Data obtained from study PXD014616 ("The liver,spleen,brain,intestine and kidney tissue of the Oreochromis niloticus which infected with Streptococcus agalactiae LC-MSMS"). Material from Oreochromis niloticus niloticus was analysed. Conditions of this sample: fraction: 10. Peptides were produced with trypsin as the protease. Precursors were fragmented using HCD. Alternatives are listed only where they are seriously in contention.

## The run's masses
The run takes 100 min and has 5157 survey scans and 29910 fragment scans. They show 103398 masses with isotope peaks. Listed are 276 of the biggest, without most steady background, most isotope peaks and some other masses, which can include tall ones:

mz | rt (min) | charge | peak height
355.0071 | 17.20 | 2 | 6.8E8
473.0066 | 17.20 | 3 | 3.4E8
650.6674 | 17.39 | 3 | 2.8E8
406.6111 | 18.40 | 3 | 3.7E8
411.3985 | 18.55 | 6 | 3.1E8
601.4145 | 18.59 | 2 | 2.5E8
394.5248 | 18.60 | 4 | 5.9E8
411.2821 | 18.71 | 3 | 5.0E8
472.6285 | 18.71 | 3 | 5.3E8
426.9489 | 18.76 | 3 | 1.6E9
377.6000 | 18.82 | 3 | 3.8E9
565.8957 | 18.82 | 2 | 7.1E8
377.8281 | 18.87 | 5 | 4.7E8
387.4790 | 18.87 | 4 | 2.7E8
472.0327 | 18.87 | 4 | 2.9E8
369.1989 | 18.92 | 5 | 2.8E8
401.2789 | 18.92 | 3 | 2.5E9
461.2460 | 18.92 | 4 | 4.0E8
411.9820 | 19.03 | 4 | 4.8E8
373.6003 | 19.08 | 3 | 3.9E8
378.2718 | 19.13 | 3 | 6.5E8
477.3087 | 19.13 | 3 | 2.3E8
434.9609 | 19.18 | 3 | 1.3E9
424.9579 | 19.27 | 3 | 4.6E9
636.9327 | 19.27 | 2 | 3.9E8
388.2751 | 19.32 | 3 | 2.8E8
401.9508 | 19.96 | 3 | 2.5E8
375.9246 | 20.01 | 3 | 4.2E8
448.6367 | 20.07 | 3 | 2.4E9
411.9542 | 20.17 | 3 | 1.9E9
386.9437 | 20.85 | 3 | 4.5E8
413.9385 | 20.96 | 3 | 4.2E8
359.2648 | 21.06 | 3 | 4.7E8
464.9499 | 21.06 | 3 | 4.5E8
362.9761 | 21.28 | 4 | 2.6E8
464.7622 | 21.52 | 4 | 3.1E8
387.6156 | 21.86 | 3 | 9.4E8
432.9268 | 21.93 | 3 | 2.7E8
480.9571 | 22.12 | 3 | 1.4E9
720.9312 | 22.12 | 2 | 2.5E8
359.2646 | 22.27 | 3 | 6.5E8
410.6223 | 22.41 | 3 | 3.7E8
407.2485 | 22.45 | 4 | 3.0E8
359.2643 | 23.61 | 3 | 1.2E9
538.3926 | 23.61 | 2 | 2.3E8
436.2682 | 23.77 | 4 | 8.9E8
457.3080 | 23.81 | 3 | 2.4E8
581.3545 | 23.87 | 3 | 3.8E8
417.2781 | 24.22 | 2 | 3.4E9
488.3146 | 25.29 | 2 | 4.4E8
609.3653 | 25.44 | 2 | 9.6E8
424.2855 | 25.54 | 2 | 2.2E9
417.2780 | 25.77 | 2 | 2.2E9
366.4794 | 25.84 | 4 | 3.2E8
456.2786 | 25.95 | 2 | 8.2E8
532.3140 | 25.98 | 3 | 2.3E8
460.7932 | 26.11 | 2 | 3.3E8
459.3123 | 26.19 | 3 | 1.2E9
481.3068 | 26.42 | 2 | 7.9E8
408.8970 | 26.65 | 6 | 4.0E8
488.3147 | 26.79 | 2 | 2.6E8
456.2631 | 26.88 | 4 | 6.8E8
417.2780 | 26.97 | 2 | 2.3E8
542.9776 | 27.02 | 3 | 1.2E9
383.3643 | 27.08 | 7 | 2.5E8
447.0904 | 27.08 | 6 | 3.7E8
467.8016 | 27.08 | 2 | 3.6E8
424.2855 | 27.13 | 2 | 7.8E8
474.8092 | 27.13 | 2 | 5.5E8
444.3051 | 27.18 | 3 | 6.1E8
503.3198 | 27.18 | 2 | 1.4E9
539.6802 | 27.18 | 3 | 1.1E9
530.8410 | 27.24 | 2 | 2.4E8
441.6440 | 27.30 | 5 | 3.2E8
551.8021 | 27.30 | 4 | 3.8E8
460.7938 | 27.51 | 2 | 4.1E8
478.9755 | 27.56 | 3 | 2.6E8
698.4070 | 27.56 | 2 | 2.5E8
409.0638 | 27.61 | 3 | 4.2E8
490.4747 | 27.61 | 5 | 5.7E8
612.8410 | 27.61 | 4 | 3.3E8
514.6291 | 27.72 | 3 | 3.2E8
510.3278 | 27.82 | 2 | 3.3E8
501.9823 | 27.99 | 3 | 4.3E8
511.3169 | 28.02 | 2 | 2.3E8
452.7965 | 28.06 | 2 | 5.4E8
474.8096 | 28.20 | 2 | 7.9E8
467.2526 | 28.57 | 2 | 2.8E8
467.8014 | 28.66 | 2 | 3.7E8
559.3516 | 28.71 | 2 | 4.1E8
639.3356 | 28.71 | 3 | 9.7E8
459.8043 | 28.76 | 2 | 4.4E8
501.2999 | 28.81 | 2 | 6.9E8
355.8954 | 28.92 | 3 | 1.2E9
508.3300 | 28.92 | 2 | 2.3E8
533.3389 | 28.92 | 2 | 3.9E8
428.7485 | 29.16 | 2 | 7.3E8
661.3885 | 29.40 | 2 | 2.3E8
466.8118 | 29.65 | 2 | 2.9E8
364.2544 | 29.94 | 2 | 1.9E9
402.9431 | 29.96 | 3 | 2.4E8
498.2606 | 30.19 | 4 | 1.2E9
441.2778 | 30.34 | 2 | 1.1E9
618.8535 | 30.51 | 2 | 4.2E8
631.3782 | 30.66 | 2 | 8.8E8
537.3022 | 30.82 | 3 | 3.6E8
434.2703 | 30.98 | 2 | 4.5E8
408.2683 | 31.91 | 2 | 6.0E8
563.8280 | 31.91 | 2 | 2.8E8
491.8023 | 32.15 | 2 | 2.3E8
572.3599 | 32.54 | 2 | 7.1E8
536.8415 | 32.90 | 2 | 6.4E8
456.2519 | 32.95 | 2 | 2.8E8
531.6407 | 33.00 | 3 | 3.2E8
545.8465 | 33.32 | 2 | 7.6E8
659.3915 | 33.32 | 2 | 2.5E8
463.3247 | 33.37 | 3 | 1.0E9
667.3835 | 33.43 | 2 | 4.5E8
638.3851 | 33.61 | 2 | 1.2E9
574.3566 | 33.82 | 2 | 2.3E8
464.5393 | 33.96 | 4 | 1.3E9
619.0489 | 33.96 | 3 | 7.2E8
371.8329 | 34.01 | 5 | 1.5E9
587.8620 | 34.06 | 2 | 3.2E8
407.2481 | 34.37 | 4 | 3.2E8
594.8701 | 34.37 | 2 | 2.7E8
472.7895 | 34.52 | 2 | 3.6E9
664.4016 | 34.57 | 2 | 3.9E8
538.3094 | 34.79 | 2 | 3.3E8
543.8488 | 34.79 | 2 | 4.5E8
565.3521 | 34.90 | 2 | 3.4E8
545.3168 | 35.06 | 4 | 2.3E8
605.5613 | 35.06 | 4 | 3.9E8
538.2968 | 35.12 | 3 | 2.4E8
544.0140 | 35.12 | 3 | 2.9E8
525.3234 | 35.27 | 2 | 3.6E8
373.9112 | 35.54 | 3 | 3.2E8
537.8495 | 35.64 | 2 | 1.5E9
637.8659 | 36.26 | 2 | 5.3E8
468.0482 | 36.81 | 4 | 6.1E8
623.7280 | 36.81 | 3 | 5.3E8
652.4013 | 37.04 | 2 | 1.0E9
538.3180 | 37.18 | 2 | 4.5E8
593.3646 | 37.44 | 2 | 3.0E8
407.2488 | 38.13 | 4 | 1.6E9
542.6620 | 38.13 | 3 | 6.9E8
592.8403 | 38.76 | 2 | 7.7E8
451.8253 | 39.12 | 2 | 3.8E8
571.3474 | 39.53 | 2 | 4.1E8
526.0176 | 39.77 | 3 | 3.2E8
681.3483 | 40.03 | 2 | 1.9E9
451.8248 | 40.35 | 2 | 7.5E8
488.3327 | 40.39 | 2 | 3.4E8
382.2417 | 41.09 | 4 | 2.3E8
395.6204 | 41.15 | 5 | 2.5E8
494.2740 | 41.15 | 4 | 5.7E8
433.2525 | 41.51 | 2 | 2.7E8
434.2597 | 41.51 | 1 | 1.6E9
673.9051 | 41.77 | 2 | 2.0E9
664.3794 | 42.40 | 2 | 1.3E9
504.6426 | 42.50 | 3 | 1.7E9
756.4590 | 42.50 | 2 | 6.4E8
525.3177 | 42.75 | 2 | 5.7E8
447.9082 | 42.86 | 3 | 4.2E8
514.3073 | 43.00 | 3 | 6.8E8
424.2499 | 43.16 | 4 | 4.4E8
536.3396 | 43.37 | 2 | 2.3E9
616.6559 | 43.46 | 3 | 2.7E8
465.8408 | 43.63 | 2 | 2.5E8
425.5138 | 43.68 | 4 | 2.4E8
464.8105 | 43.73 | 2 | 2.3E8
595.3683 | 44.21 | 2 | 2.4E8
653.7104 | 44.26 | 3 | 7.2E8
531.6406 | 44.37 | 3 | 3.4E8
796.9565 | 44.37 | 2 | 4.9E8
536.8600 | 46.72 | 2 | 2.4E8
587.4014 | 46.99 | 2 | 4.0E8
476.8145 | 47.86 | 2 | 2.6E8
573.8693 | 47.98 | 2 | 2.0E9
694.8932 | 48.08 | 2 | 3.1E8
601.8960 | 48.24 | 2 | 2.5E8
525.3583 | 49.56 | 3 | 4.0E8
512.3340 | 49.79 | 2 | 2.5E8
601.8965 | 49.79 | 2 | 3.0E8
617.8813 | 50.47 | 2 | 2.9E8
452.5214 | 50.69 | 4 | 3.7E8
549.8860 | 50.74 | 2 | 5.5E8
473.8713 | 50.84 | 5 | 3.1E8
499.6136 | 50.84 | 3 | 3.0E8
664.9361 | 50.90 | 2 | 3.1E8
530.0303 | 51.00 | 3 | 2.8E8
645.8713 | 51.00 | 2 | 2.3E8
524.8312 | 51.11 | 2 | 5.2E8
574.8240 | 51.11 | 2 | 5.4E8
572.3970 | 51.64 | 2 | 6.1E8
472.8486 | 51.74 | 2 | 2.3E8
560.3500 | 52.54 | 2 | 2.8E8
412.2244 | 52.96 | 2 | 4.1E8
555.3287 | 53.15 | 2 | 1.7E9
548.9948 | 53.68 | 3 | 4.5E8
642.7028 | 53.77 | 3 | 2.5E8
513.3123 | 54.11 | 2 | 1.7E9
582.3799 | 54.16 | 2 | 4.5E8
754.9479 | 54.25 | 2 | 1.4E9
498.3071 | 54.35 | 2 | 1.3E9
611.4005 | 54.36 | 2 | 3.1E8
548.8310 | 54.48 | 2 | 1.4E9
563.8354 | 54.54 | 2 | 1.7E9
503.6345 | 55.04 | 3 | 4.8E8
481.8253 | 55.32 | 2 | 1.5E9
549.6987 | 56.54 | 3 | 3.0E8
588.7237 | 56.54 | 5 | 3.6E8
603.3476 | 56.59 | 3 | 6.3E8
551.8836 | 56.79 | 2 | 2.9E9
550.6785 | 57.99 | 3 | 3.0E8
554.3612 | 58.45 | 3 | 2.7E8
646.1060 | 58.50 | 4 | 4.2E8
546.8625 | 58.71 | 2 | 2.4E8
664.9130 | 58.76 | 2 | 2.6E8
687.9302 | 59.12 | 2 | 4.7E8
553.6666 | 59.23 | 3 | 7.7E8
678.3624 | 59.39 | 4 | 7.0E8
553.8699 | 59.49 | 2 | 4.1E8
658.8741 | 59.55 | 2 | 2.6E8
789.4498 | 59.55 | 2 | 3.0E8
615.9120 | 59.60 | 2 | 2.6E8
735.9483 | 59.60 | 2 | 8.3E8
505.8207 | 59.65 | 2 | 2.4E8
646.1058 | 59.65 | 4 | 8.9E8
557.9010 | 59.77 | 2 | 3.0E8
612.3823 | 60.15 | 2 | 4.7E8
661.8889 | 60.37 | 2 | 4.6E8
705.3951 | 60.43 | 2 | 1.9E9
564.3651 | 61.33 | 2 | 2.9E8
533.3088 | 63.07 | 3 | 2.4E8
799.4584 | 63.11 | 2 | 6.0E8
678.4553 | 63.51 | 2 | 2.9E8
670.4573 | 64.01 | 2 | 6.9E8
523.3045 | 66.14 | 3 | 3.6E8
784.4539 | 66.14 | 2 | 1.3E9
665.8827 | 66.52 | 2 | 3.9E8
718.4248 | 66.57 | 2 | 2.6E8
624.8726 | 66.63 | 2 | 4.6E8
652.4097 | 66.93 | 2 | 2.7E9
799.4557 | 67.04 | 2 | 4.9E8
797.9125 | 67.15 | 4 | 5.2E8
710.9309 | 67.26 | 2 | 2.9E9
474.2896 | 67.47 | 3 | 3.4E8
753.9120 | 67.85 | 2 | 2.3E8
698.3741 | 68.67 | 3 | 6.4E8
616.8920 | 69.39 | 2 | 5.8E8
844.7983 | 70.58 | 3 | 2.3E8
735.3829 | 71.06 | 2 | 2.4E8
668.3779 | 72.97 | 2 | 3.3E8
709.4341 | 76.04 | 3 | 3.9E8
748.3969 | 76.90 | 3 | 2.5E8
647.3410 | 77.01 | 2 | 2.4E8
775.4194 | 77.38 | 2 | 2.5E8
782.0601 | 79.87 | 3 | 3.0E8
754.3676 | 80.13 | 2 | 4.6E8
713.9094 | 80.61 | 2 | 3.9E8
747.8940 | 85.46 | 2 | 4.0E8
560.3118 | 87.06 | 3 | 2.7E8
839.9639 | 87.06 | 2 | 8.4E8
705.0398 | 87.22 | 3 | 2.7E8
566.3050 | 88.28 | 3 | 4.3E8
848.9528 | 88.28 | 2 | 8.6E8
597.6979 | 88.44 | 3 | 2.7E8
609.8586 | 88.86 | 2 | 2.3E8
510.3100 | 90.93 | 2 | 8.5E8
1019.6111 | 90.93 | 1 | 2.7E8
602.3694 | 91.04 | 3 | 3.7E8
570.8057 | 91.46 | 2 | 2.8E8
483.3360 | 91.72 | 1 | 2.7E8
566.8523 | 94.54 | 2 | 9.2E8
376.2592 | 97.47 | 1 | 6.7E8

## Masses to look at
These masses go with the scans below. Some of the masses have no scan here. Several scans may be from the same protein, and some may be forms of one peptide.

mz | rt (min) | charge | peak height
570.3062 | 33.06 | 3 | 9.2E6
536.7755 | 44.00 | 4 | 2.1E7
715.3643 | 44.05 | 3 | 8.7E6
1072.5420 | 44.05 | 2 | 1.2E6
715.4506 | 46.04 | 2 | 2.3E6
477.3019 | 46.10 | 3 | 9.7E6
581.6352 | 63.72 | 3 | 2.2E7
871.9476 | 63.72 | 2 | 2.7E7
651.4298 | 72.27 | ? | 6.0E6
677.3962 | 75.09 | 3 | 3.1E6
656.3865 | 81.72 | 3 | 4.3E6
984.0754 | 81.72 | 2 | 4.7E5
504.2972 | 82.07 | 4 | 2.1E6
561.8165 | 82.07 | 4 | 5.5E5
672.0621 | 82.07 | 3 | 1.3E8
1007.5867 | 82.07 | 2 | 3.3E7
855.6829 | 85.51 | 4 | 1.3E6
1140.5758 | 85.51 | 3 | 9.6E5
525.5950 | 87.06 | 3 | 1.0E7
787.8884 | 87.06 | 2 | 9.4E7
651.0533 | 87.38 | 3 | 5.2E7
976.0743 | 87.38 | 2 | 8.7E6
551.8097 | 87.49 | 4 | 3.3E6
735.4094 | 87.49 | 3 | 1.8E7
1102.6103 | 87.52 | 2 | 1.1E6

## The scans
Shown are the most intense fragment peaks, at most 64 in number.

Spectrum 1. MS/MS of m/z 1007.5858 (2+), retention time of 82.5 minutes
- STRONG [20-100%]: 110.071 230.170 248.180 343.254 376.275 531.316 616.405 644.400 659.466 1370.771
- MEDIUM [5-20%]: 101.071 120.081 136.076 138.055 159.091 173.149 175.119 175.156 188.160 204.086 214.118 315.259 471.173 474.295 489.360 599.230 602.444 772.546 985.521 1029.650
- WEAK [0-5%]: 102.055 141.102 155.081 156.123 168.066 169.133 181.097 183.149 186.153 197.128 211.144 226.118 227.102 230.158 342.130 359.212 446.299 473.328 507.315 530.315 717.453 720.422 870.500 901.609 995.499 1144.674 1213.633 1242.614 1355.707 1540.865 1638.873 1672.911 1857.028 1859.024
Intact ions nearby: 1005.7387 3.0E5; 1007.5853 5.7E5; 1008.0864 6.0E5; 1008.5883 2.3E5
Ranked matches:
1) (tmt)-IMGIPEDEQIGLLK(tmt)	99%
Protein: Myosin-9 (MYH9, A0A669EBV6)
Peak assignments:
ion	m/z
immonium Q	101.071
immonium E	102.055
IP-CO internal	183.149
IP internal	211.144
PE internal	227.102
cleaved tag	230.170
a1	315.259
PED internal	342.130
b1	343.254
y1	376.275
a2	446.299
PEDE internal	471.173
b2	474.295
y2	489.360
b3	531.316
PEDEQ internal	599.230
y3	602.444
a4	616.405
b4	644.400
y4	659.466
y5	772.546
b6	870.500
b7	985.521
y7	1029.650
y8	1144.674
b9	1242.614
b10	1355.707
y10	1370.771
y12	1540.865

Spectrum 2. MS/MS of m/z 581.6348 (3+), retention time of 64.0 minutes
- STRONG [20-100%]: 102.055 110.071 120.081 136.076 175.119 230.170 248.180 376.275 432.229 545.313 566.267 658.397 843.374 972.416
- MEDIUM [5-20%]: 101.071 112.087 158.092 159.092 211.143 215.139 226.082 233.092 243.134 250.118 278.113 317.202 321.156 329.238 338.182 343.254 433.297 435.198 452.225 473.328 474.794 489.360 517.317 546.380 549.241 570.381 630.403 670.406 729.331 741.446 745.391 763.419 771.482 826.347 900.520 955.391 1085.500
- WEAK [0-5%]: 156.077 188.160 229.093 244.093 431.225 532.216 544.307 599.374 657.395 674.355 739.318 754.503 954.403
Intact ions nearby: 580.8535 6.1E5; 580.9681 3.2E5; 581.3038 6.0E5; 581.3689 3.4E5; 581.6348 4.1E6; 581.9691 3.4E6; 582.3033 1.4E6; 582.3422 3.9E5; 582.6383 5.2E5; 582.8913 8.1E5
Ranked matches:
1) (tmt)-SDLLLENYNNYR	99%
Protein: Myosin-9 (MYH9, A0A669EBV6)
Peak assignments:
ion	m/z
immonium E	102.055
immonium R-NH3	112.087
immonium Y	136.076
y1-NH3	158.092
y1	175.119
LE-CO internal	215.139
EN-H2O internal	226.082
NN internal	229.093
cleaved tag	230.170
LE internal	243.134
EN internal	244.093
NY-CO internal	250.118
NY internal	278.113
b1	317.202
y2-NH3	321.156
y2	338.182
b2	432.229
y3-NH3	435.198
y3	452.225
a3	517.317
b3	545.313
y4-NH3	549.241
y4	566.267
a4	630.403
b4	658.397
y5	729.331
b5	771.482
y6-NH3	826.347
y6	843.374
b6	900.520
y7-H2O	954.403
y7-NH3	955.391
y7	972.416
y8	1085.500

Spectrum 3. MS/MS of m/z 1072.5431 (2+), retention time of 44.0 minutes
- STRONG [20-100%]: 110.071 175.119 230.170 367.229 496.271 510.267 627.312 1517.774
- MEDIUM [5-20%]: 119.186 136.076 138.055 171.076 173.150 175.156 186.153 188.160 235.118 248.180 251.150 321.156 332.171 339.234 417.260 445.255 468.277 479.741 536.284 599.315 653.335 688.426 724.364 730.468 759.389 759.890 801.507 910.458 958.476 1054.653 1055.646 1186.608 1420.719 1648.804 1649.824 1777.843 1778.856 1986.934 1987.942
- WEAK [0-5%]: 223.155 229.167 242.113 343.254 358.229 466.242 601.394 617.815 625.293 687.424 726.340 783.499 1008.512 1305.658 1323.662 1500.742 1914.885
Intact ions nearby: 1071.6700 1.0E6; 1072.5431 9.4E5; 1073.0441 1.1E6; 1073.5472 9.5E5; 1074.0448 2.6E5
Ranked matches:
1) (tmt)-HEMPPHIYAITDTAYR	99%
Protein: Myosin-9 (MYH9, A0A669EBV6)
Peak assignments:
ion	m/z
immonium H	110.071
immonium Y	136.076
y1	175.119
HI-CO internal	223.155
cleaved tag	230.170
PH internal	235.118
HI internal	251.150
y2-NH3	321.156
PPH internal	332.171
a1	339.234
b1	367.229
PPHI internal	445.255
a2	468.277
b2	496.271
y4	510.267
a3	599.315
b8++	617.815
y5	625.293
b3	627.312
b9++	653.335
b4	724.364
y6	726.340
y13++	759.389
y13++ isotope	759.890
y8	910.458
b6	958.476
y10	1186.608
b9	1305.658
y11	1323.662
y12	1420.719
y13-NH3	1500.742
y13	1517.774
y14	1648.804
y15	1777.843
y15 isotope	1778.856

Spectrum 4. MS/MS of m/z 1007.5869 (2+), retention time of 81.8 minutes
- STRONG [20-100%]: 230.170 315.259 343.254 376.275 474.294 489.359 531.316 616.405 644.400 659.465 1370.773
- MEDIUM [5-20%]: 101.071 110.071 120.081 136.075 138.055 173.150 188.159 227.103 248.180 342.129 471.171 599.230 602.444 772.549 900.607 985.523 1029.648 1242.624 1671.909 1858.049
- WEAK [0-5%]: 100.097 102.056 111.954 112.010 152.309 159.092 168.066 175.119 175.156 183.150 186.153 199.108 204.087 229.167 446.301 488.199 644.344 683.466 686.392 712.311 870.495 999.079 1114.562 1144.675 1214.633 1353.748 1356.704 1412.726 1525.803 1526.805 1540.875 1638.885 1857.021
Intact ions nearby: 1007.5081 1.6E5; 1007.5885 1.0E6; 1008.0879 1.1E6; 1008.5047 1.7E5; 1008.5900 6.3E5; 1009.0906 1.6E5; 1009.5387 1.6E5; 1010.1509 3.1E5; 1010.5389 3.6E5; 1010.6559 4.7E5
Same precursor as scan 1. The peaks in common include scan 1's y2, y3, y4, y5, y7, y8, y10 and y12.
Ranked matches:
1) (tmt)-IMGIPEDEQIGLLK(tmt)	99%
Protein: Myosin-9 (MYH9, A0A669EBV6)
Peak assignments:
ion	m/z
immonium Q	101.071
immonium E	102.056
PE-CO internal	199.108
PE internal	227.103
cleaved tag	230.170
a1	315.259
PED internal	342.129
b1	343.254
y1	376.275
a2	446.301
PEDE internal	471.171
b2	474.294
y2	489.359
b3	531.316
PEDEQ internal	599.230
y3	602.444
a4	616.405
b4	644.400
y4	659.465
PEDEQI internal	712.311
y5	772.549
b6	870.495
y6	900.607
b7	985.523
p-NH3++	999.079
y7	1029.648
b8	1114.562
y8	1144.675
a9	1214.633
b9	1242.624
y10-NH3	1353.748
y10	1370.773
b11	1412.726
b12	1525.803
b12 isotope	1526.805
y12	1540.875
b13	1638.885
y13	1671.909

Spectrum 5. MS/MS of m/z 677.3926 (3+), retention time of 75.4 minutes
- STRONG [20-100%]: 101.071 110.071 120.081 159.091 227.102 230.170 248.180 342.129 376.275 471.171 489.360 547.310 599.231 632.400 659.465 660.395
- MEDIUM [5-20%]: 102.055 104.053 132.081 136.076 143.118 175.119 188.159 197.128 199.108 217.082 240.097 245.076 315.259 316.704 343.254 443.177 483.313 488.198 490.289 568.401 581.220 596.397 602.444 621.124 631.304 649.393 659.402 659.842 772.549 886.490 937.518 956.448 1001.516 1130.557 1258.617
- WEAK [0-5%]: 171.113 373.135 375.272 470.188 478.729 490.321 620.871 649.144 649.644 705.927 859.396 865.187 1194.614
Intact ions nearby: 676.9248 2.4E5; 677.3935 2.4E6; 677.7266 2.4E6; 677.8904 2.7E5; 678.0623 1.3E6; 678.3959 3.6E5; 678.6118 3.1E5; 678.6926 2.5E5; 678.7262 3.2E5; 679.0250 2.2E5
Compared with scan 4, the neutral mass is about 16.00 Da heavier. Recurring here: scan 4's b1, y1, y2, y3, y4 and y5. Shifted by that mass: that scan's b2 to 490.289, b3 to 547.310, b4 to 660.395, b6 to 886.490, b7 to 1001.516.
Ranked matches:
1) (tmt)-IM(ox)GIPEDEQIGLLK(tmt)	99%
Protein: Myosin-9 (MYH9, A0A669EBV6)
Peak assignments:
ion	m/z
immonium Q	101.071
immonium E	102.055
immonium M	104.053
GI-CO internal	143.118
GI internal	171.113
PE-CO internal	199.108
ED-CO internal	217.082
PE internal	227.102
cleaved tag	230.170
ED internal	245.076
a1	315.259
PED internal	342.129
b1	343.254
DEQ internal	373.135
y1	376.275
PEDE internal	471.171
b3-CH4SO	483.313
y2	489.360
b2	490.289
b3	547.310
b4-CH4SO	596.397
PEDEQ internal	599.231
y3	602.444
a4	632.400
y4	659.465
b4	660.395
y5	772.549
b6	886.490
b7-CH4SO	937.518
b7	1001.516
b8	1130.557
b9-CH4SO	1194.614
b9	1258.617

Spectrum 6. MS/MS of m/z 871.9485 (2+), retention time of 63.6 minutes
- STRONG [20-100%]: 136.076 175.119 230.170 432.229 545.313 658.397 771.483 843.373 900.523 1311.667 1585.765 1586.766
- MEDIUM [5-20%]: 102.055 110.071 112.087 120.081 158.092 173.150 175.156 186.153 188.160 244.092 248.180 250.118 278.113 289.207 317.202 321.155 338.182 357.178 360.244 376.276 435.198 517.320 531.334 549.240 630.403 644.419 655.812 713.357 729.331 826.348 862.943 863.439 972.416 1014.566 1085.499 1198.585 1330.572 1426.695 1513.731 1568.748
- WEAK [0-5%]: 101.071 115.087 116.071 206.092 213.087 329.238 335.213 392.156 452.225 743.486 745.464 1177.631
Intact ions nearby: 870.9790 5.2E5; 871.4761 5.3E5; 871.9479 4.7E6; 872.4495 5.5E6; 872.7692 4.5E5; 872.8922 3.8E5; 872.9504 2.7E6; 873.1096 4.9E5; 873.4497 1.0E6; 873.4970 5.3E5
The same neutral mass as scan 2, at another charge and at about the same time. Shared peaks include scan 2's b6, y1, y2, y3, y5, y6, y7 and y8.
Ranked matches:
1) (tmt)-SDLLLENYNNYR	99%
Protein: Myosin-9 (MYH9, A0A669EBV6)
Peak assignments:
ion	m/z
immonium E	102.055
immonium R-NH3	112.087
immonium Y	136.076
y1-NH3	158.092
y1	175.119
cleaved tag	230.170
EN internal	244.092
NY-CO internal	250.118
NY internal	278.113
a1	289.207
b1	317.202
y2-NH3	321.155
y2	338.182
LEN internal	357.178
NYN internal	392.156
b2	432.229
y3-NH3	435.198
y3	452.225
a3	517.320
b3	545.313
y4-NH3	549.240
a4	630.403
b4	658.397
y5	729.331
a5	743.486
b5	771.483
y6-NH3	826.348
y6	843.373
p-H2O++	862.943
p-NH3++	863.439
b6	900.523
y7	972.416
b7	1014.566
y8	1085.499
b8	1177.631
y9	1198.585
y10	1311.667
y11	1426.695

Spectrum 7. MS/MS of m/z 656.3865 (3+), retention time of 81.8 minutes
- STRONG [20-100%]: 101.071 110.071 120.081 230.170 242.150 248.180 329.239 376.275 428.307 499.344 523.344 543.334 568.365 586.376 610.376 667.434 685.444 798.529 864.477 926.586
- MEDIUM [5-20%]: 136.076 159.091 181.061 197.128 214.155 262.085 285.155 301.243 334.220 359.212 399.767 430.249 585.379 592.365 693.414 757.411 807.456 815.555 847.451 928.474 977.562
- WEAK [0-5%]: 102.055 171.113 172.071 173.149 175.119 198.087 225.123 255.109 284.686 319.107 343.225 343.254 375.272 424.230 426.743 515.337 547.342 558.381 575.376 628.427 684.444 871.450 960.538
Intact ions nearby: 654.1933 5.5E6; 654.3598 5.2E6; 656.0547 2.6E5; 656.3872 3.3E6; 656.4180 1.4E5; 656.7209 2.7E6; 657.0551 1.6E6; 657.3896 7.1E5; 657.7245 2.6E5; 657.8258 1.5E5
Ranked matches:
1) (tmt)-VVASVLQLGNM(ox)SFK(tmt)	99%
Protein: Myosin-9 (MYH9, A0A669EBV6)
Peak assignments:
ion	m/z
immonium Q	101.071
immonium F	120.081
VA internal	171.113
GN internal	172.071
LQ-CO internal	214.155
cleaved tag	230.170
LQ internal	242.150
NM(ox) internal	262.085
LGN internal	285.155
a1	301.243
GNM(ox) internal	319.107
b1	329.239
y1	376.275
b2	428.307
b3	499.344
y2	523.344
a4	558.381
b4-H2O	568.365
b4	586.376
y3-H2O	592.365
y3	610.376
b5-H2O	667.434
b5	685.444
y4-CH4SO	693.414
y4	757.411
b6	798.529
y5-CH4SO	807.456
y6-CH4SO	864.477
y5	871.450
b7	926.586
y6	928.474
y7-CH4SO	977.562

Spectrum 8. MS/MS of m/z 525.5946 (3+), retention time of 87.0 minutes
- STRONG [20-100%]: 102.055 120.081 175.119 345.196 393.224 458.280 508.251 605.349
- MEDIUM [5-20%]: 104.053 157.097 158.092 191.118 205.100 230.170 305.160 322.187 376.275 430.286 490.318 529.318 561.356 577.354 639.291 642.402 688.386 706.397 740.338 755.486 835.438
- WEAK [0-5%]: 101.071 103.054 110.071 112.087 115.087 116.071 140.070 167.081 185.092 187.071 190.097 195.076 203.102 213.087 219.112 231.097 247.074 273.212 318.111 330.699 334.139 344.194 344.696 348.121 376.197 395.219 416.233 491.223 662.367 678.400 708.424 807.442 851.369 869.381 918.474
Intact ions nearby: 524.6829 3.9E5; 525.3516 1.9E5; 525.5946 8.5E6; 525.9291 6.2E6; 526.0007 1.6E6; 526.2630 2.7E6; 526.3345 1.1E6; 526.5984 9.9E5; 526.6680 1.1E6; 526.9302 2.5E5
Ranked matches:
1) (tmt)-DLFTETMDAFR	99%
Protein: Myosin-9 (MYH9, A0A669EBV6)
Peak assignments:
ion	m/z
immonium E	102.055
immonium M	104.053
immonium R-NH3	112.087
immonium F	120.081
y1-NH3	158.092
y1	175.119
DA internal	187.071
AF-CO internal	191.118
TE-CO internal	203.102
TE-H2O internal	213.087
AF internal	219.112
cleaved tag	230.170
TE internal	231.097
MD internal	247.074
y2-NH3	305.160
MDA internal	318.111
y2	322.187
DAF internal	334.139
b1	345.196
TMD internal	348.121
y3-NH3	376.197
y3	393.224
a2	430.286
b2	458.280
y4-NH3	491.223
y4	508.251
a3	577.354
b3	605.349
y5	639.291
a4	678.400
b4-H2O	688.386
b4	706.397
y6	740.338
a5	807.442
b5	835.438
y7-H2O	851.369
y7	869.381
b6-H2O	918.474

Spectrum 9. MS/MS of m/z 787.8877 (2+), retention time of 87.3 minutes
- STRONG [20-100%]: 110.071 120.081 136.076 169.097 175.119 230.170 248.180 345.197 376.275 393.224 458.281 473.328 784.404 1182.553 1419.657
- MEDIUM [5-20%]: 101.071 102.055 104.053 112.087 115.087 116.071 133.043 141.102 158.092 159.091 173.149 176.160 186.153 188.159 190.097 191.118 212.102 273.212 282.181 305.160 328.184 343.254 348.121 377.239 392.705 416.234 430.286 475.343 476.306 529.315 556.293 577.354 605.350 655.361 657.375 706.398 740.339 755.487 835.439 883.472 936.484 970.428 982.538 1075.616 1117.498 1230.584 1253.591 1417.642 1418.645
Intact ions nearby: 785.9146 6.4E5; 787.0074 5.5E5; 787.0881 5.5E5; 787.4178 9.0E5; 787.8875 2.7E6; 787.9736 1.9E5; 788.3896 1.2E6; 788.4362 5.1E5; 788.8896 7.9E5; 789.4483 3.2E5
The same neutral mass as scan 8, in a different charge state and at about the same time. Recurring here: scan 8's b1, b2, b3, b4, b5, y1, y3 and y6.
Ranked matches:
1) (tmt)-DLFTETMDAFR	99%
Protein: Myosin-9 (MYH9, A0A669EBV6)
Peak assignments:
ion	m/z
immonium E	102.055
immonium M	104.053
immonium R-NH3	112.087
immonium F	120.081
y1-NH3	158.092
y1	175.119
cleaved tag	230.170
y2-NH3	305.160
b1	345.197
TMD internal	348.121
y3	393.224
a2	430.286
b2	458.281
a3	577.354
b3	605.350
b4	706.398
y6	740.339
b5	835.439
b6	936.484
y8	970.428
y9	1117.498
b8	1182.553
y10	1230.584
b9	1253.591

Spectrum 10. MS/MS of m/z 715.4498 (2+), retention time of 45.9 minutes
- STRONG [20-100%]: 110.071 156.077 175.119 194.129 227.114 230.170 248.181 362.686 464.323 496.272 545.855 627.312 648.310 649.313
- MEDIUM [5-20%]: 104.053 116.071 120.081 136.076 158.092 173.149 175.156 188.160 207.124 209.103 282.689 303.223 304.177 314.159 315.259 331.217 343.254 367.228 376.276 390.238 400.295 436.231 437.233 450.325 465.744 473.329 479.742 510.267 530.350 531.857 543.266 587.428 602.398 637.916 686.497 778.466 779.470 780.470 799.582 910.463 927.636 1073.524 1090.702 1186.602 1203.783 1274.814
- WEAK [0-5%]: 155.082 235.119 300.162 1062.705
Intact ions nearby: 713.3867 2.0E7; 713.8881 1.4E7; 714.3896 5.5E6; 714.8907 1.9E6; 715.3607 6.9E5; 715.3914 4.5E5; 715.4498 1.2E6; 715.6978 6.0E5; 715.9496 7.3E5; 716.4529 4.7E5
Ranked matches:
1) (tmt)-K(tmt)VIQYLAH	99%
Protein: Myosin-9 (MYH9, A0A669EBV6)
Peak assignments:
ion	m/z
immonium H	110.071
immonium Y	136.076
y1	156.077
y2-H2O	209.103
y2	227.114
cleaved tag	230.170
b4++	464.323
b5++	545.855
b1	587.428
b6++	602.398
b7++	637.916
b2	686.497
b3	799.582
b4	927.636
a5	1062.705
b5	1090.702
b6	1203.783
b7	1274.814

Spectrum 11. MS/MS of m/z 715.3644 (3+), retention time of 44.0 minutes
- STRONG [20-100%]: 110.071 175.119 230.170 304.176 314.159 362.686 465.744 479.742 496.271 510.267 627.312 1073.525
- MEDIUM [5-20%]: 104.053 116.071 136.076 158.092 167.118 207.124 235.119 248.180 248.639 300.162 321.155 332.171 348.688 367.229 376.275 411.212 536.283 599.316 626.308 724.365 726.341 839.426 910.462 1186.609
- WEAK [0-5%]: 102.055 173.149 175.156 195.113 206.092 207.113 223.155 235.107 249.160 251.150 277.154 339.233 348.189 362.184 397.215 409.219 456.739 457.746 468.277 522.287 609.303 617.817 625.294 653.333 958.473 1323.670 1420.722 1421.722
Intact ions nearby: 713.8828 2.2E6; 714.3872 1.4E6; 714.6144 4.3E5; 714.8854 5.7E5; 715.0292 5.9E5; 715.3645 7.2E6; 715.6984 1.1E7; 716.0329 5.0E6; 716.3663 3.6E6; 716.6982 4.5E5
The same neutral mass as scan 3, at another charge and at about the same time. Shared peaks include scan 3's y1, y4, y5, y6, y8, y10, y11 and y12.
Ranked matches:
1) (tmt)-HEMPPHIYAITDTAYR	99%
Protein: Myosin-9 (MYH9, A0A669EBV6)
Peak assignments:
ion	m/z
immonium E	102.055
immonium M	104.053
immonium H	110.071
immonium Y	136.076
y1-NH3	158.092
PP-CO internal	167.118
y1	175.119
PP internal	195.113
YA-CO internal	207.113
PH-CO internal	207.124
HI-CO internal	223.155
cleaved tag	230.170
YA internal	235.107
PH internal	235.119
b2++	248.639
IY-CO internal	249.160
HI internal	251.150
IY internal	277.154
b3++	314.159
y2-NH3	321.155
PPH internal	332.171
a1	339.233
IYA internal	348.189
b4++	362.686
b1	367.229
y3	409.219
b5++	411.212
a2	468.277
b6++	479.742
b2	496.271
y4	510.267
b7++	536.283
a3	599.316
b3-H2O	609.303
b8++	617.817
y5	625.294
b3	627.312
b9++	653.333
b4	724.365
y6	726.341
y7	839.426
y8	910.462
b6	958.473
y9	1073.525
y10	1186.609
y11	1323.670
y12	1420.722
y12 isotope	1421.722

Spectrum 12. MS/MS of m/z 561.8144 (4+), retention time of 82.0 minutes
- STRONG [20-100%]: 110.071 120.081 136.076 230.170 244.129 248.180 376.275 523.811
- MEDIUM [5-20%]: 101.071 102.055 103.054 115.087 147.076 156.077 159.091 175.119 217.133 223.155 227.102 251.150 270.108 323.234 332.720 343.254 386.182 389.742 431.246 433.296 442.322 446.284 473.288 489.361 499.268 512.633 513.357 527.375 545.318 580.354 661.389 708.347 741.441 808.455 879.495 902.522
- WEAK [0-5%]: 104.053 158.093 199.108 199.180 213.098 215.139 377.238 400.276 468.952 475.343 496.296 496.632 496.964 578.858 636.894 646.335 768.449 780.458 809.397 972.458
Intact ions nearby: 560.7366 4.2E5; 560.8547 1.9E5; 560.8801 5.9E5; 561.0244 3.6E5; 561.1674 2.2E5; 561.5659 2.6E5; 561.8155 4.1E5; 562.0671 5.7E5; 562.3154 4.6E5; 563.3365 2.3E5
Ranked matches:
1) TFHIFYYLLTGAGDK(tmt)LR	99%
Protein: Myosin-9 (MYH9, A0A669EBV6)
Peak assignments:
ion	m/z
immonium H	110.071
immonium F	120.081
immonium Y	136.076
y1-NH3	158.093
y1	175.119
LT internal	215.139
HI-CO internal	223.155
cleaved tag	230.170
HI internal	251.150
y3++	323.234
b3	386.182
y7++	473.288
b4	499.268
y8++	523.811
y9++	580.354
y10++	636.894
b5	646.335
b6	809.397
b7	972.458

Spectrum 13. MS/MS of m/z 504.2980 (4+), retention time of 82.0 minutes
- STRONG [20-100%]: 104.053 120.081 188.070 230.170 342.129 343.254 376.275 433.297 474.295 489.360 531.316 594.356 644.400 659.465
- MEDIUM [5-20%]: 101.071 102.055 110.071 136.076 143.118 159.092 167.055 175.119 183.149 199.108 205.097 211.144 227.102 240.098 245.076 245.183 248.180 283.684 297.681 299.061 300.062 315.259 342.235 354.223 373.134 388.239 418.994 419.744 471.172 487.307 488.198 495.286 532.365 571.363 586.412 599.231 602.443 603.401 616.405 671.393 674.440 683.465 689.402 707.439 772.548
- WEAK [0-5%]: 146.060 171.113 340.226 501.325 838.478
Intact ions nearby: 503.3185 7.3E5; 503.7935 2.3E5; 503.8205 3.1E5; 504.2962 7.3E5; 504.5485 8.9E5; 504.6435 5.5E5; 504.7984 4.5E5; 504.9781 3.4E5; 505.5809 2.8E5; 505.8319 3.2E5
The same neutral mass as scan 4, in a different charge state and at about the same time. Shared peaks include scan 4's b2, b3, b4, y1, y2, y3, y4 and y5.
Ranked matches:
1) (tmt)-IMGIPEDEQIGLLK(tmt)	99%
Protein: Myosin-9 (MYH9, A0A669EBV6)
Peak assignments:
ion	m/z
immonium Q	101.071
immonium E	102.055
immonium M	104.053
GI-CO internal	143.118
GI internal	171.113
IP-CO internal	183.149
PE-CO internal	199.108
IP internal	211.144
PE internal	227.102
cleaved tag	230.170
ED internal	245.076
y2++	245.183
a1	315.259
PED internal	342.129
b1	343.254
DEQ internal	373.134
y1	376.275
PEDE internal	471.172
b2	474.295
y2	489.360
b3	531.316
PEDEQ internal	599.231
y3	602.443
a4	616.405
b4	644.400
y4	659.465
y5	772.548

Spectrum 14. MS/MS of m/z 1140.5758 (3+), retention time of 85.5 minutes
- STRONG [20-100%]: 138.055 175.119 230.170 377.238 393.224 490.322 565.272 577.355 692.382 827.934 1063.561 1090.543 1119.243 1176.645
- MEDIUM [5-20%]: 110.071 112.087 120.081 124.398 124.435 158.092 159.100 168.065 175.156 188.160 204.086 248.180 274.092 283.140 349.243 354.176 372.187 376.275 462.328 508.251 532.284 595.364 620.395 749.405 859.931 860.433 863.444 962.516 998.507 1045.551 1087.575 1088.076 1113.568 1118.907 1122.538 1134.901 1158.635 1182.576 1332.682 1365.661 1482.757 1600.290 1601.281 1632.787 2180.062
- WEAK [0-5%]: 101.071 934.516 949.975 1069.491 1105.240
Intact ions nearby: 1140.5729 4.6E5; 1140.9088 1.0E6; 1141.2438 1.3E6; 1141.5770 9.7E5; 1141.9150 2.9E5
Compared with scan 8, the neutral mass is about 1844.94 Da heavier. Shared peaks include that scan's y1, y3 and y4.
Ranked matches:
1) (tmt)-FLSN(deam)GNVTIPGQQDK(tmt)DLFTETM(ox)DAFR	95%
Protein: Myosin-9 (MYH9, A0A669EBV6)
Peak assignments:
ion	m/z
immonium Q	101.071
immonium R-NH3	112.087
immonium F	120.081
y1-NH3	158.092
y1	175.119
cleaved tag	230.170
PGQ internal	283.140
a1	349.243
GNVT internal	372.187
b1	377.238
y3	393.224
a2	462.328
b2	490.322
y4	508.251
b3	577.355
b4	692.382
b5	749.405
y12-CH4SO++	827.934
y12++	859.931
y12++ isotope	860.433
b6	863.444
a7	934.516
b7	962.516
b8-H2O	1045.551
b8	1063.561
y9-CH4SO	1069.491
b16++	1087.575
b16++ isotope	1088.076
y17-CH4SO++	1090.543
p-CH4SO+++	1119.243
y17++	1122.538
p-NH3+++	1134.901
b9-H2O	1158.635
b9	1176.645
y10-CH4SO	1182.576

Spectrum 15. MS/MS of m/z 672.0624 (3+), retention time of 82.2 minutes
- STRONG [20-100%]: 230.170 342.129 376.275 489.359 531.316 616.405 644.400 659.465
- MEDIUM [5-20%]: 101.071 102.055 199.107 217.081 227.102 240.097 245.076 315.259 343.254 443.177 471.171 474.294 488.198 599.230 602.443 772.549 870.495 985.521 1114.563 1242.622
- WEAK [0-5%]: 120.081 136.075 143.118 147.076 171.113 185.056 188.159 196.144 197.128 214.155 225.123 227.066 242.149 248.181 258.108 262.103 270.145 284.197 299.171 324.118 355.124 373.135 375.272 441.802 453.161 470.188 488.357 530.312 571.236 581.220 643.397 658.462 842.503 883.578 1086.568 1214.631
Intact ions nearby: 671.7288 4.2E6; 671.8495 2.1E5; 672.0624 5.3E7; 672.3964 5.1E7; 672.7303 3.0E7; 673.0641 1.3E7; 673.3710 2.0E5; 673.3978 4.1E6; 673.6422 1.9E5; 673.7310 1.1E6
The same neutral mass as scan 13, in a different charge state and at about the same time. The peaks in common include that scan's b2, b3, b4, y1, y2, y3, y4 and y5.
Ranked matches:
1) (tmt)-IMGIPEDEQIGLLK(tmt)	99%
Protein: Myosin-9 (MYH9, A0A669EBV6)
Peak assignments:
ion	m/z
immonium Q	101.071
immonium E	102.055
GI-CO internal	143.118
GI internal	171.113
PE-CO internal	199.107
QI-CO internal	214.155
ED-CO internal	217.081
ED-H2O internal	227.066
PE internal	227.102
cleaved tag	230.170
EQ-H2O internal	240.097
QI internal	242.149
ED internal	245.076
EQ internal	258.108
IGL internal	284.197
QIG internal	299.171
a1	315.259
PED-H2O internal	324.118
PED internal	342.129
b1	343.254
DEQ-H2O internal	355.124
DEQ internal	373.135
y1	376.275
PEDE internal	471.171
b2	474.294
y2	489.359
b3	531.316
PEDEQ internal	599.230
y3	602.443
a4	616.405
b4	644.400
y4	659.465
y5	772.549
a6	842.503
b6	870.495
y6-NH3	883.578
b7	985.521
a8	1086.568
b8	1114.563
a9	1214.631
b9	1242.622

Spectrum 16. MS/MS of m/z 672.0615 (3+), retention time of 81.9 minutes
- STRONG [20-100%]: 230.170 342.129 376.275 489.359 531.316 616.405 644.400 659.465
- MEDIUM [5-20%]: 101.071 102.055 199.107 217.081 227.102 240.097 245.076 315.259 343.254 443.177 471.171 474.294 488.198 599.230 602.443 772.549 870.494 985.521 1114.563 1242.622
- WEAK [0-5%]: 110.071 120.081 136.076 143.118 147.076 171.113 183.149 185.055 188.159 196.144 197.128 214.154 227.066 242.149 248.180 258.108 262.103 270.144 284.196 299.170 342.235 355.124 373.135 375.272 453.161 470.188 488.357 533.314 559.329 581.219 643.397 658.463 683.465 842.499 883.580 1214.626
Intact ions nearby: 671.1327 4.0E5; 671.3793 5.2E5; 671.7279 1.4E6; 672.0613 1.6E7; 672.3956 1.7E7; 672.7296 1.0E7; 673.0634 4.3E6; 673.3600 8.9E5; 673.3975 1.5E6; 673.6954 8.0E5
The same neutral mass as scan 13, in a different charge state and at about the same time. Recurring here: scan 13's b2, b3, b4, y1, y2, y3, y4 and y5.
Ranked matches:
1) (tmt)-IMGIPEDEQIGLLK(tmt)	99%
Protein: Myosin-9 (MYH9, A0A669EBV6)
Peak assignments:
ion	m/z
immonium Q	101.071
immonium E	102.055
GI-CO internal	143.118
GI internal	171.113
PE-CO internal	199.107
QI-CO internal	214.154
ED-CO internal	217.081
ED-H2O internal	227.066
PE internal	227.102
cleaved tag	230.170
EQ-H2O internal	240.097
QI internal	242.149
ED internal	245.076
EQ internal	258.108
IGL internal	284.196
QIG internal	299.170
a1	315.259
PED internal	342.129
b1	343.254
DEQ-H2O internal	355.124
DEQ internal	373.135
y1	376.275
PEDE internal	471.171
b2	474.294
y2	489.359
b3	531.316
PEDEQ internal	599.230
y3	602.443
a4	616.405
b4	644.400
y4	659.465
y5	772.549
a6	842.499
b6	870.494
y6-NH3	883.580
b7	985.521
b8	1114.563
a9	1214.626
b9	1242.622

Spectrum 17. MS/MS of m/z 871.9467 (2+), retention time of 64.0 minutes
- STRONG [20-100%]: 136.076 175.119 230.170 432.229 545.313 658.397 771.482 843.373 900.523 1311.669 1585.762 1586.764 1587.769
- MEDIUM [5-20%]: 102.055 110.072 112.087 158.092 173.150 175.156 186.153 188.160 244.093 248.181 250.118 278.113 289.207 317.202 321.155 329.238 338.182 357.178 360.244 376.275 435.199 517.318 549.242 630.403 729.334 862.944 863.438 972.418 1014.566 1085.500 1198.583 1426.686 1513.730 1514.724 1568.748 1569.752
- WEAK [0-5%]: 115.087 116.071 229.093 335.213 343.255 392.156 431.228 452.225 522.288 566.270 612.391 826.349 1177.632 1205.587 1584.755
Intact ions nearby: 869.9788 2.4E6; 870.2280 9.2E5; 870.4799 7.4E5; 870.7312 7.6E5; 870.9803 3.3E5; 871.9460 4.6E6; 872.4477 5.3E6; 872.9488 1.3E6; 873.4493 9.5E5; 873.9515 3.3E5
The same precursor as scan 6 and at about the same time. Shared peaks include scan 6's y3, y5, y6, y7, y8, y9, y10 and y11.
Ranked matches:
1) (tmt)-SDLLLENYNNYR	99%
Protein: Myosin-9 (MYH9, A0A669EBV6)
Peak assignments:
ion	m/z
immonium E	102.055
immonium R-NH3	112.087
immonium Y	136.076
y1-NH3	158.092
y1	175.119
NN internal	229.093
cleaved tag	230.170
EN internal	244.093
NY-CO internal	250.118
NY internal	278.113
a1	289.207
b1	317.202
y2-NH3	321.155
y2	338.182
LEN internal	357.178
NYN internal	392.156
b2	432.229
y3-NH3	435.199
y3	452.225
a3	517.318
b3	545.313
y4-NH3	549.242
y4	566.270
a4	630.403
b4	658.397
y5	729.334
b5	771.482
y6-NH3	826.349
y6	843.373
p-H2O++	862.944
p-NH3++	863.438
b6	900.523
y7	972.418
b7	1014.566
y8	1085.500
b8	1177.632
y9	1198.583
y10	1311.669
y11	1426.686

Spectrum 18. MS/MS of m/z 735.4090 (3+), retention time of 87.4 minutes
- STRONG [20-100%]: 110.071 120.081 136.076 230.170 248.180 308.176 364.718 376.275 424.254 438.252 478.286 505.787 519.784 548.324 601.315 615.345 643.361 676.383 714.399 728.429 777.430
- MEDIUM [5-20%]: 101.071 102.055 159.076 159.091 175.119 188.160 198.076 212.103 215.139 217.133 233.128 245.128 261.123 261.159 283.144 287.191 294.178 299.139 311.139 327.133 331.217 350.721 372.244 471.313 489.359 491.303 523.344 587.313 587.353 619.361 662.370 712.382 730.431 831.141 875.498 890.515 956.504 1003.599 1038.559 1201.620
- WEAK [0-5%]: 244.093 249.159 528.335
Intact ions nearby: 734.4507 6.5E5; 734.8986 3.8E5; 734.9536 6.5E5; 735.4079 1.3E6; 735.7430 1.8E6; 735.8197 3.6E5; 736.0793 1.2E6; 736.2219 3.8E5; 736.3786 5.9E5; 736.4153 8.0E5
Ranked matches:
1) (tmt)-TFHIFYYLLTGAGDK(tmt)	99%
Protein: Myosin-9 (MYH9, A0A669EBV6)
Peak assignments:
ion	m/z
immonium H	110.071
immonium F	120.081
immonium Y	136.076
TG internal	159.076
LT internal	215.139
cleaved tag	230.170
AGD internal	244.093
IF internal	261.159
FY-CO internal	283.144
YY-CO internal	299.139
b3++	308.176
FY internal	311.139
YY internal	327.133
b1	331.217
b4++	364.718
y1	376.275
b5++	438.252
b2	478.286
y2	491.303
b6++	519.784
y3	548.324
a3	587.353
b7++	601.315
b3	615.345
y4	619.361
y5	676.383
b9++	714.399
b4	728.429
y6	777.430
b5	875.498
y7	890.515
y8	1003.599
b6	1038.559
b7	1201.620

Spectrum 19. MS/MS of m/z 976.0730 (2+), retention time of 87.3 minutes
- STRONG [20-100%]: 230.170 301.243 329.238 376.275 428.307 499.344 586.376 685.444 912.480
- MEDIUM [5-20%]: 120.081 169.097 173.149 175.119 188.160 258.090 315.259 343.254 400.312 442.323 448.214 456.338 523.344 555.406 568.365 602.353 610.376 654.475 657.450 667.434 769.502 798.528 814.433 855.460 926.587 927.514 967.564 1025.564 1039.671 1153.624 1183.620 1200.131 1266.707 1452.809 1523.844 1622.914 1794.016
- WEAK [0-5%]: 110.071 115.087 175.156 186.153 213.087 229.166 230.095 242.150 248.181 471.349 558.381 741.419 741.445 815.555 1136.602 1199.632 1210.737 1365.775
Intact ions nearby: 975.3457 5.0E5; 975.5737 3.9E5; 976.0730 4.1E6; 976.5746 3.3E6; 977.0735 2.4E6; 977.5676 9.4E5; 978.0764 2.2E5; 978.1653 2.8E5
Against scan 7, the neutral mass is about 16.01 Da lighter. Recurring here: that scan's b3, b4, b5, b6, b7, y1, y2 and y3. Moved by the same mass: scan 7's y4 to 741.419, y5 to 855.460, y6 to 912.480.
Ranked matches:
1) (tmt)-VVASVLQLGNMSFK(tmt)	99%
Protein: Myosin-9 (MYH9, A0A669EBV6)
Peak assignments:
ion	m/z
immonium F	120.081
cleaved tag	230.170
LQ internal	242.150
a1	301.243
b1	329.238
y1	376.275
a2	400.312
b2	428.307
a3	471.349
b3	499.344
y2	523.344
a4	558.381
b4-H2O	568.365
b4	586.376
y3	610.376
a5	657.450
b5-H2O	667.434
b5	685.444
y4	741.419
b6	798.528
y5	855.460
y6	912.480
b7	926.587
p-NH3++	967.564
y7	1025.564
b8	1039.671
y8-NH3	1136.602
y8	1153.624
b10	1210.737
y9	1266.707
y10	1365.775
y11	1452.809
y12	1523.844
y13	1622.914

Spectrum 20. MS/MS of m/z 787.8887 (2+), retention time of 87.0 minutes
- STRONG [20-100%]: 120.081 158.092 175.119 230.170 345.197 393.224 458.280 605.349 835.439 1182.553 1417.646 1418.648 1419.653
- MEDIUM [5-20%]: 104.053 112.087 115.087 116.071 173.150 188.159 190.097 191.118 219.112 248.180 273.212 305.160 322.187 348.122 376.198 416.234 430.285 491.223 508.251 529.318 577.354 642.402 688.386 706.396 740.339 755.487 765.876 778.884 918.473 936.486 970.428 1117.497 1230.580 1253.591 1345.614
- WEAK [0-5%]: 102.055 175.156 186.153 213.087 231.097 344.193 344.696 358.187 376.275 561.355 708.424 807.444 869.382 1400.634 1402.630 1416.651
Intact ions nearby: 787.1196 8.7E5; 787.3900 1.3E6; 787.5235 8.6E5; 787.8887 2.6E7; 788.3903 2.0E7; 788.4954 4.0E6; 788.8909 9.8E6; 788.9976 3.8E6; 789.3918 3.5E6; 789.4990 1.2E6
The same neutral mass as scan 8, at another charge and at about the same time. The peaks in common include scan 8's b4, b5, y1, y2, y3, y4, y6 and y7.
Ranked matches:
1) (tmt)-DLFTETMDAFR	99%
Protein: Myosin-9 (MYH9, A0A669EBV6)
Peak assignments:
ion	m/z
immonium E	102.055
immonium M	104.053
immonium R-NH3	112.087
immonium F	120.081
y1-NH3	158.092
y1	175.119
AF-CO internal	191.118
TE-H2O internal	213.087
AF internal	219.112
cleaved tag	230.170
TE internal	231.097
y2-NH3	305.160
y2	322.187
b1	345.197
TMD internal	348.122
y3-NH3	376.198
y3	393.224
a2	430.285
b2	458.280
y4-NH3	491.223
y4	508.251
a3	577.354
b3	605.349
b4-H2O	688.386
b4	706.396
y6	740.339
p-H2O++	778.884
a5	807.444
b5	835.439
y7	869.382
b6-H2O	918.473
b6	936.486
y8	970.428
y9	1117.497
b8	1182.553
y10	1230.580
b9	1253.591

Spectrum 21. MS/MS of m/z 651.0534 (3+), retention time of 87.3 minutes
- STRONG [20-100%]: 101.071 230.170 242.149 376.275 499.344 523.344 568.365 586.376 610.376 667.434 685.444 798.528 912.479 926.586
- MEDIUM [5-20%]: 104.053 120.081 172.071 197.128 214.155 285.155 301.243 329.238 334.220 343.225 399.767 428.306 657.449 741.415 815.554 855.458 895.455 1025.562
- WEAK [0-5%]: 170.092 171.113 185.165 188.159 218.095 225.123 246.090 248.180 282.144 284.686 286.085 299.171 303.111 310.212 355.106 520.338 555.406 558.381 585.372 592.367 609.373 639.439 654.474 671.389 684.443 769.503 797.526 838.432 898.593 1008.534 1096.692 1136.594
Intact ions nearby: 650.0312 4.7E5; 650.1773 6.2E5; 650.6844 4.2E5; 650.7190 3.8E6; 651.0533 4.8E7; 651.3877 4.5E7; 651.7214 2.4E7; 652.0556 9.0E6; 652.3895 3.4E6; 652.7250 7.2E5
The same neutral mass as scan 19, at another charge and at about the same time. The peaks in common include that scan's b7, y1, y2, y3, y4, y5, y6 and y7.
Ranked matches:
1) (tmt)-VVASVLQLGNMSFK(tmt)	99%
Protein: Myosin-9 (MYH9, A0A669EBV6)
Peak assignments:
ion	m/z
immonium Q	101.071
immonium M	104.053
immonium F	120.081
VA internal	171.113
GN internal	172.071
LQ-CO internal	214.155
NM-CO internal	218.095
cleaved tag	230.170
LQ internal	242.149
NM internal	246.090
LGN internal	285.155
QLG internal	299.171
a1	301.243
GNM internal	303.111
b1	329.238
y1	376.275
b2	428.306
b3	499.344
y2	523.344
a4	558.381
b4-H2O	568.365
b4	586.376
y3-H2O	592.367
y3	610.376
a5	657.449
b5-H2O	667.434
b5	685.444
y4	741.415
b6	798.528
y5-NH3	838.432
y5	855.458
y6-NH3	895.455
a7	898.593
y6	912.479
b7	926.586
y7-NH3	1008.534
y7	1025.562
b9	1096.692
y8-NH3	1136.594

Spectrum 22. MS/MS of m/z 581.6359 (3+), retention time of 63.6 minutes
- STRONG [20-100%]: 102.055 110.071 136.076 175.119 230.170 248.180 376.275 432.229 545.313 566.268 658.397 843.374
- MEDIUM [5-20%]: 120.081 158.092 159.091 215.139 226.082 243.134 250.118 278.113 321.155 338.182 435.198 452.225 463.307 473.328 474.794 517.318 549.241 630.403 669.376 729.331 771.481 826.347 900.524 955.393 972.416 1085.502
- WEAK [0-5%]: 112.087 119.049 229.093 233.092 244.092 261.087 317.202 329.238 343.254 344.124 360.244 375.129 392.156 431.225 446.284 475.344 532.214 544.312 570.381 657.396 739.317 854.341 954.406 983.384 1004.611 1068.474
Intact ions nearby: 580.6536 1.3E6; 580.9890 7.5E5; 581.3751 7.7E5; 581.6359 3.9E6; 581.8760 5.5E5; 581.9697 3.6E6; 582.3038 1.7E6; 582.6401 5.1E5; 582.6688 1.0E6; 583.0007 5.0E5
Same precursor as scan 2 and at about the same time. Recurring here: that scan's y1, y2, y3, y4, y5, y6, y7 and y8.
Ranked matches:
1) (tmt)-SDLLLENYNNYR	99%
Protein: Myosin-9 (MYH9, A0A669EBV6)
Peak assignments:
ion	m/z
immonium E	102.055
immonium R-NH3	112.087
immonium Y	136.076
y1-NH3	158.092
y1	175.119
LE-CO internal	215.139
EN-H2O internal	226.082
NN internal	229.093
cleaved tag	230.170
LE internal	243.134
EN internal	244.092
NY-CO internal	250.118
NY internal	278.113
b1	317.202
y2-NH3	321.155
y2	338.182
NYN internal	392.156
b2	432.229
y3-NH3	435.198
y3	452.225
a3	517.318
b3	545.313
y4-NH3	549.241
y4	566.268
a4	630.403
b4	658.397
y5	729.331
b5	771.481
y6-NH3	826.347
y6	843.374
b6	900.524
y7-H2O	954.406
y7-NH3	955.393
y7	972.416
y8-NH3	1068.474
y8	1085.502

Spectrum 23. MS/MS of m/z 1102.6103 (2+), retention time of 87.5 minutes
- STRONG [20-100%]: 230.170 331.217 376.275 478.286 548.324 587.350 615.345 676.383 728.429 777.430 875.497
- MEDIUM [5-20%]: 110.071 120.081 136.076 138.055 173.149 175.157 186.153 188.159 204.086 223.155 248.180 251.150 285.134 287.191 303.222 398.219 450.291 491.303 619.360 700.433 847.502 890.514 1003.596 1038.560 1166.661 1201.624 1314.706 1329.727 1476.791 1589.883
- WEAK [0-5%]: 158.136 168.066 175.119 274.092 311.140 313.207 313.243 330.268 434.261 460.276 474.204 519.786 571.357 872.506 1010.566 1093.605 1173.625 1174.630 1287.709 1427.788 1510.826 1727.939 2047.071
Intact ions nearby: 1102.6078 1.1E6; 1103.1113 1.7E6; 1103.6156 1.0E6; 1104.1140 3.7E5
The same neutral mass as scan 18, in a different charge state and at about the same time. The peaks in common include scan 18's y1, y2, y3, y4, y5, y6, y7 and y8.
Ranked matches:
1) (tmt)-TFHIFYYLLTGAGDK(tmt)	99%
Protein: Myosin-9 (MYH9, A0A669EBV6)
Peak assignments:
ion	m/z
immonium H	110.071
immonium F	120.081
immonium Y	136.076
HI-CO internal	223.155
cleaved tag	230.170
HI internal	251.150
FH internal	285.134
a1	303.222
FY internal	311.140
b1	331.217
y1	376.275
FHI internal	398.219
a2	450.291
b2-H2O	460.276
FYY internal	474.204
b2	478.286
y2	491.303
y3	548.324
a3	587.350
b3	615.345
y4	619.360
y5	676.383
a4	700.433
b4	728.429
y6	777.430
a5	847.502
y7-H2O	872.506
b5	875.497
y7	890.514
y8	1003.596
a6	1010.566
b6	1038.560
p-H2O++	1093.605
y9	1166.661
a7	1173.625
a7 isotope	1174.630
b7	1201.624
b8	1314.706
y10	1329.727
b9	1427.788
y11	1476.791
b10-H2O	1510.826
y12	1589.883

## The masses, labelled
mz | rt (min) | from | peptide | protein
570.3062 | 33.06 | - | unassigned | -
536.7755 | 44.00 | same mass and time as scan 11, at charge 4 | (tmt)-HEMPPHIYAITDTAYR | MYH9
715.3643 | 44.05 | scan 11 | (tmt)-HEMPPHIYAITDTAYR | MYH9
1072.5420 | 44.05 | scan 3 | (tmt)-HEMPPHIYAITDTAYR | MYH9
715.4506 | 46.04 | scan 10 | (tmt)-K(tmt)VIQYLAH | MYH9
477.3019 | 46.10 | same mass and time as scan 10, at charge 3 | (tmt)-K(tmt)VIQYLAH | MYH9
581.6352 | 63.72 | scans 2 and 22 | (tmt)-SDLLLENYNNYR | MYH9
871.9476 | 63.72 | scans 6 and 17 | (tmt)-SDLLLENYNNYR | MYH9
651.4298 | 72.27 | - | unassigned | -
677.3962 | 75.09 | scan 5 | (tmt)-IM(ox)GIPEDEQIGLLK(tmt) | MYH9
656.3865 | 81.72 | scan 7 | (tmt)-VVASVLQLGNM(ox)SFK(tmt) | MYH9
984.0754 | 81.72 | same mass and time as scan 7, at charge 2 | (tmt)-VVASVLQLGNM(ox)SFK(tmt) | MYH9
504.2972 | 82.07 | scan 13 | (tmt)-IMGIPEDEQIGLLK(tmt) | MYH9
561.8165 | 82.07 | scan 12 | TFHIFYYLLTGAGDK(tmt)LR | MYH9
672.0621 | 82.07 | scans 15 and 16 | (tmt)-IMGIPEDEQIGLLK(tmt) | MYH9
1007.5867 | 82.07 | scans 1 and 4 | (tmt)-IMGIPEDEQIGLLK(tmt) | MYH9
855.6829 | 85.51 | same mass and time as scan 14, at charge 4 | (tmt)-FLSN(deam)GNVTIPGQQDK(tmt)DLFTETM(ox)DAFR | MYH9
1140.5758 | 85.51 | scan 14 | (tmt)-FLSN(deam)GNVTIPGQQDK(tmt)DLFTETM(ox)DAFR | MYH9
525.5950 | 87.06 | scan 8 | (tmt)-DLFTETMDAFR | MYH9
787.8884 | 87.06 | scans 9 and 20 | (tmt)-DLFTETMDAFR | MYH9
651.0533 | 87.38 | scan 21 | (tmt)-VVASVLQLGNMSFK(tmt) | MYH9
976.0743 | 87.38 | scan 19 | (tmt)-VVASVLQLGNMSFK(tmt) | MYH9
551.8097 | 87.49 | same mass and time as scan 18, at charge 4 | (tmt)-TFHIFYYLLTGAGDK(tmt) | MYH9
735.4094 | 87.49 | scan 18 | (tmt)-TFHIFYYLLTGAGDK(tmt) | MYH9
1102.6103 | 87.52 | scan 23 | (tmt)-TFHIFYYLLTGAGDK(tmt) | MYH9

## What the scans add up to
- Scans 1, 2, 3, 4, 5, 6, 7, 8, 9, 10, 11, 12, 13, 14, 15, 16, 17, 18, 19, 20, 21, 22 and 23: 9 peptides of Myosin-9 (MYH9, A0A669EBV6). These scans cover residues 142-157, 184-191 and 270-352 of its 1971 residues.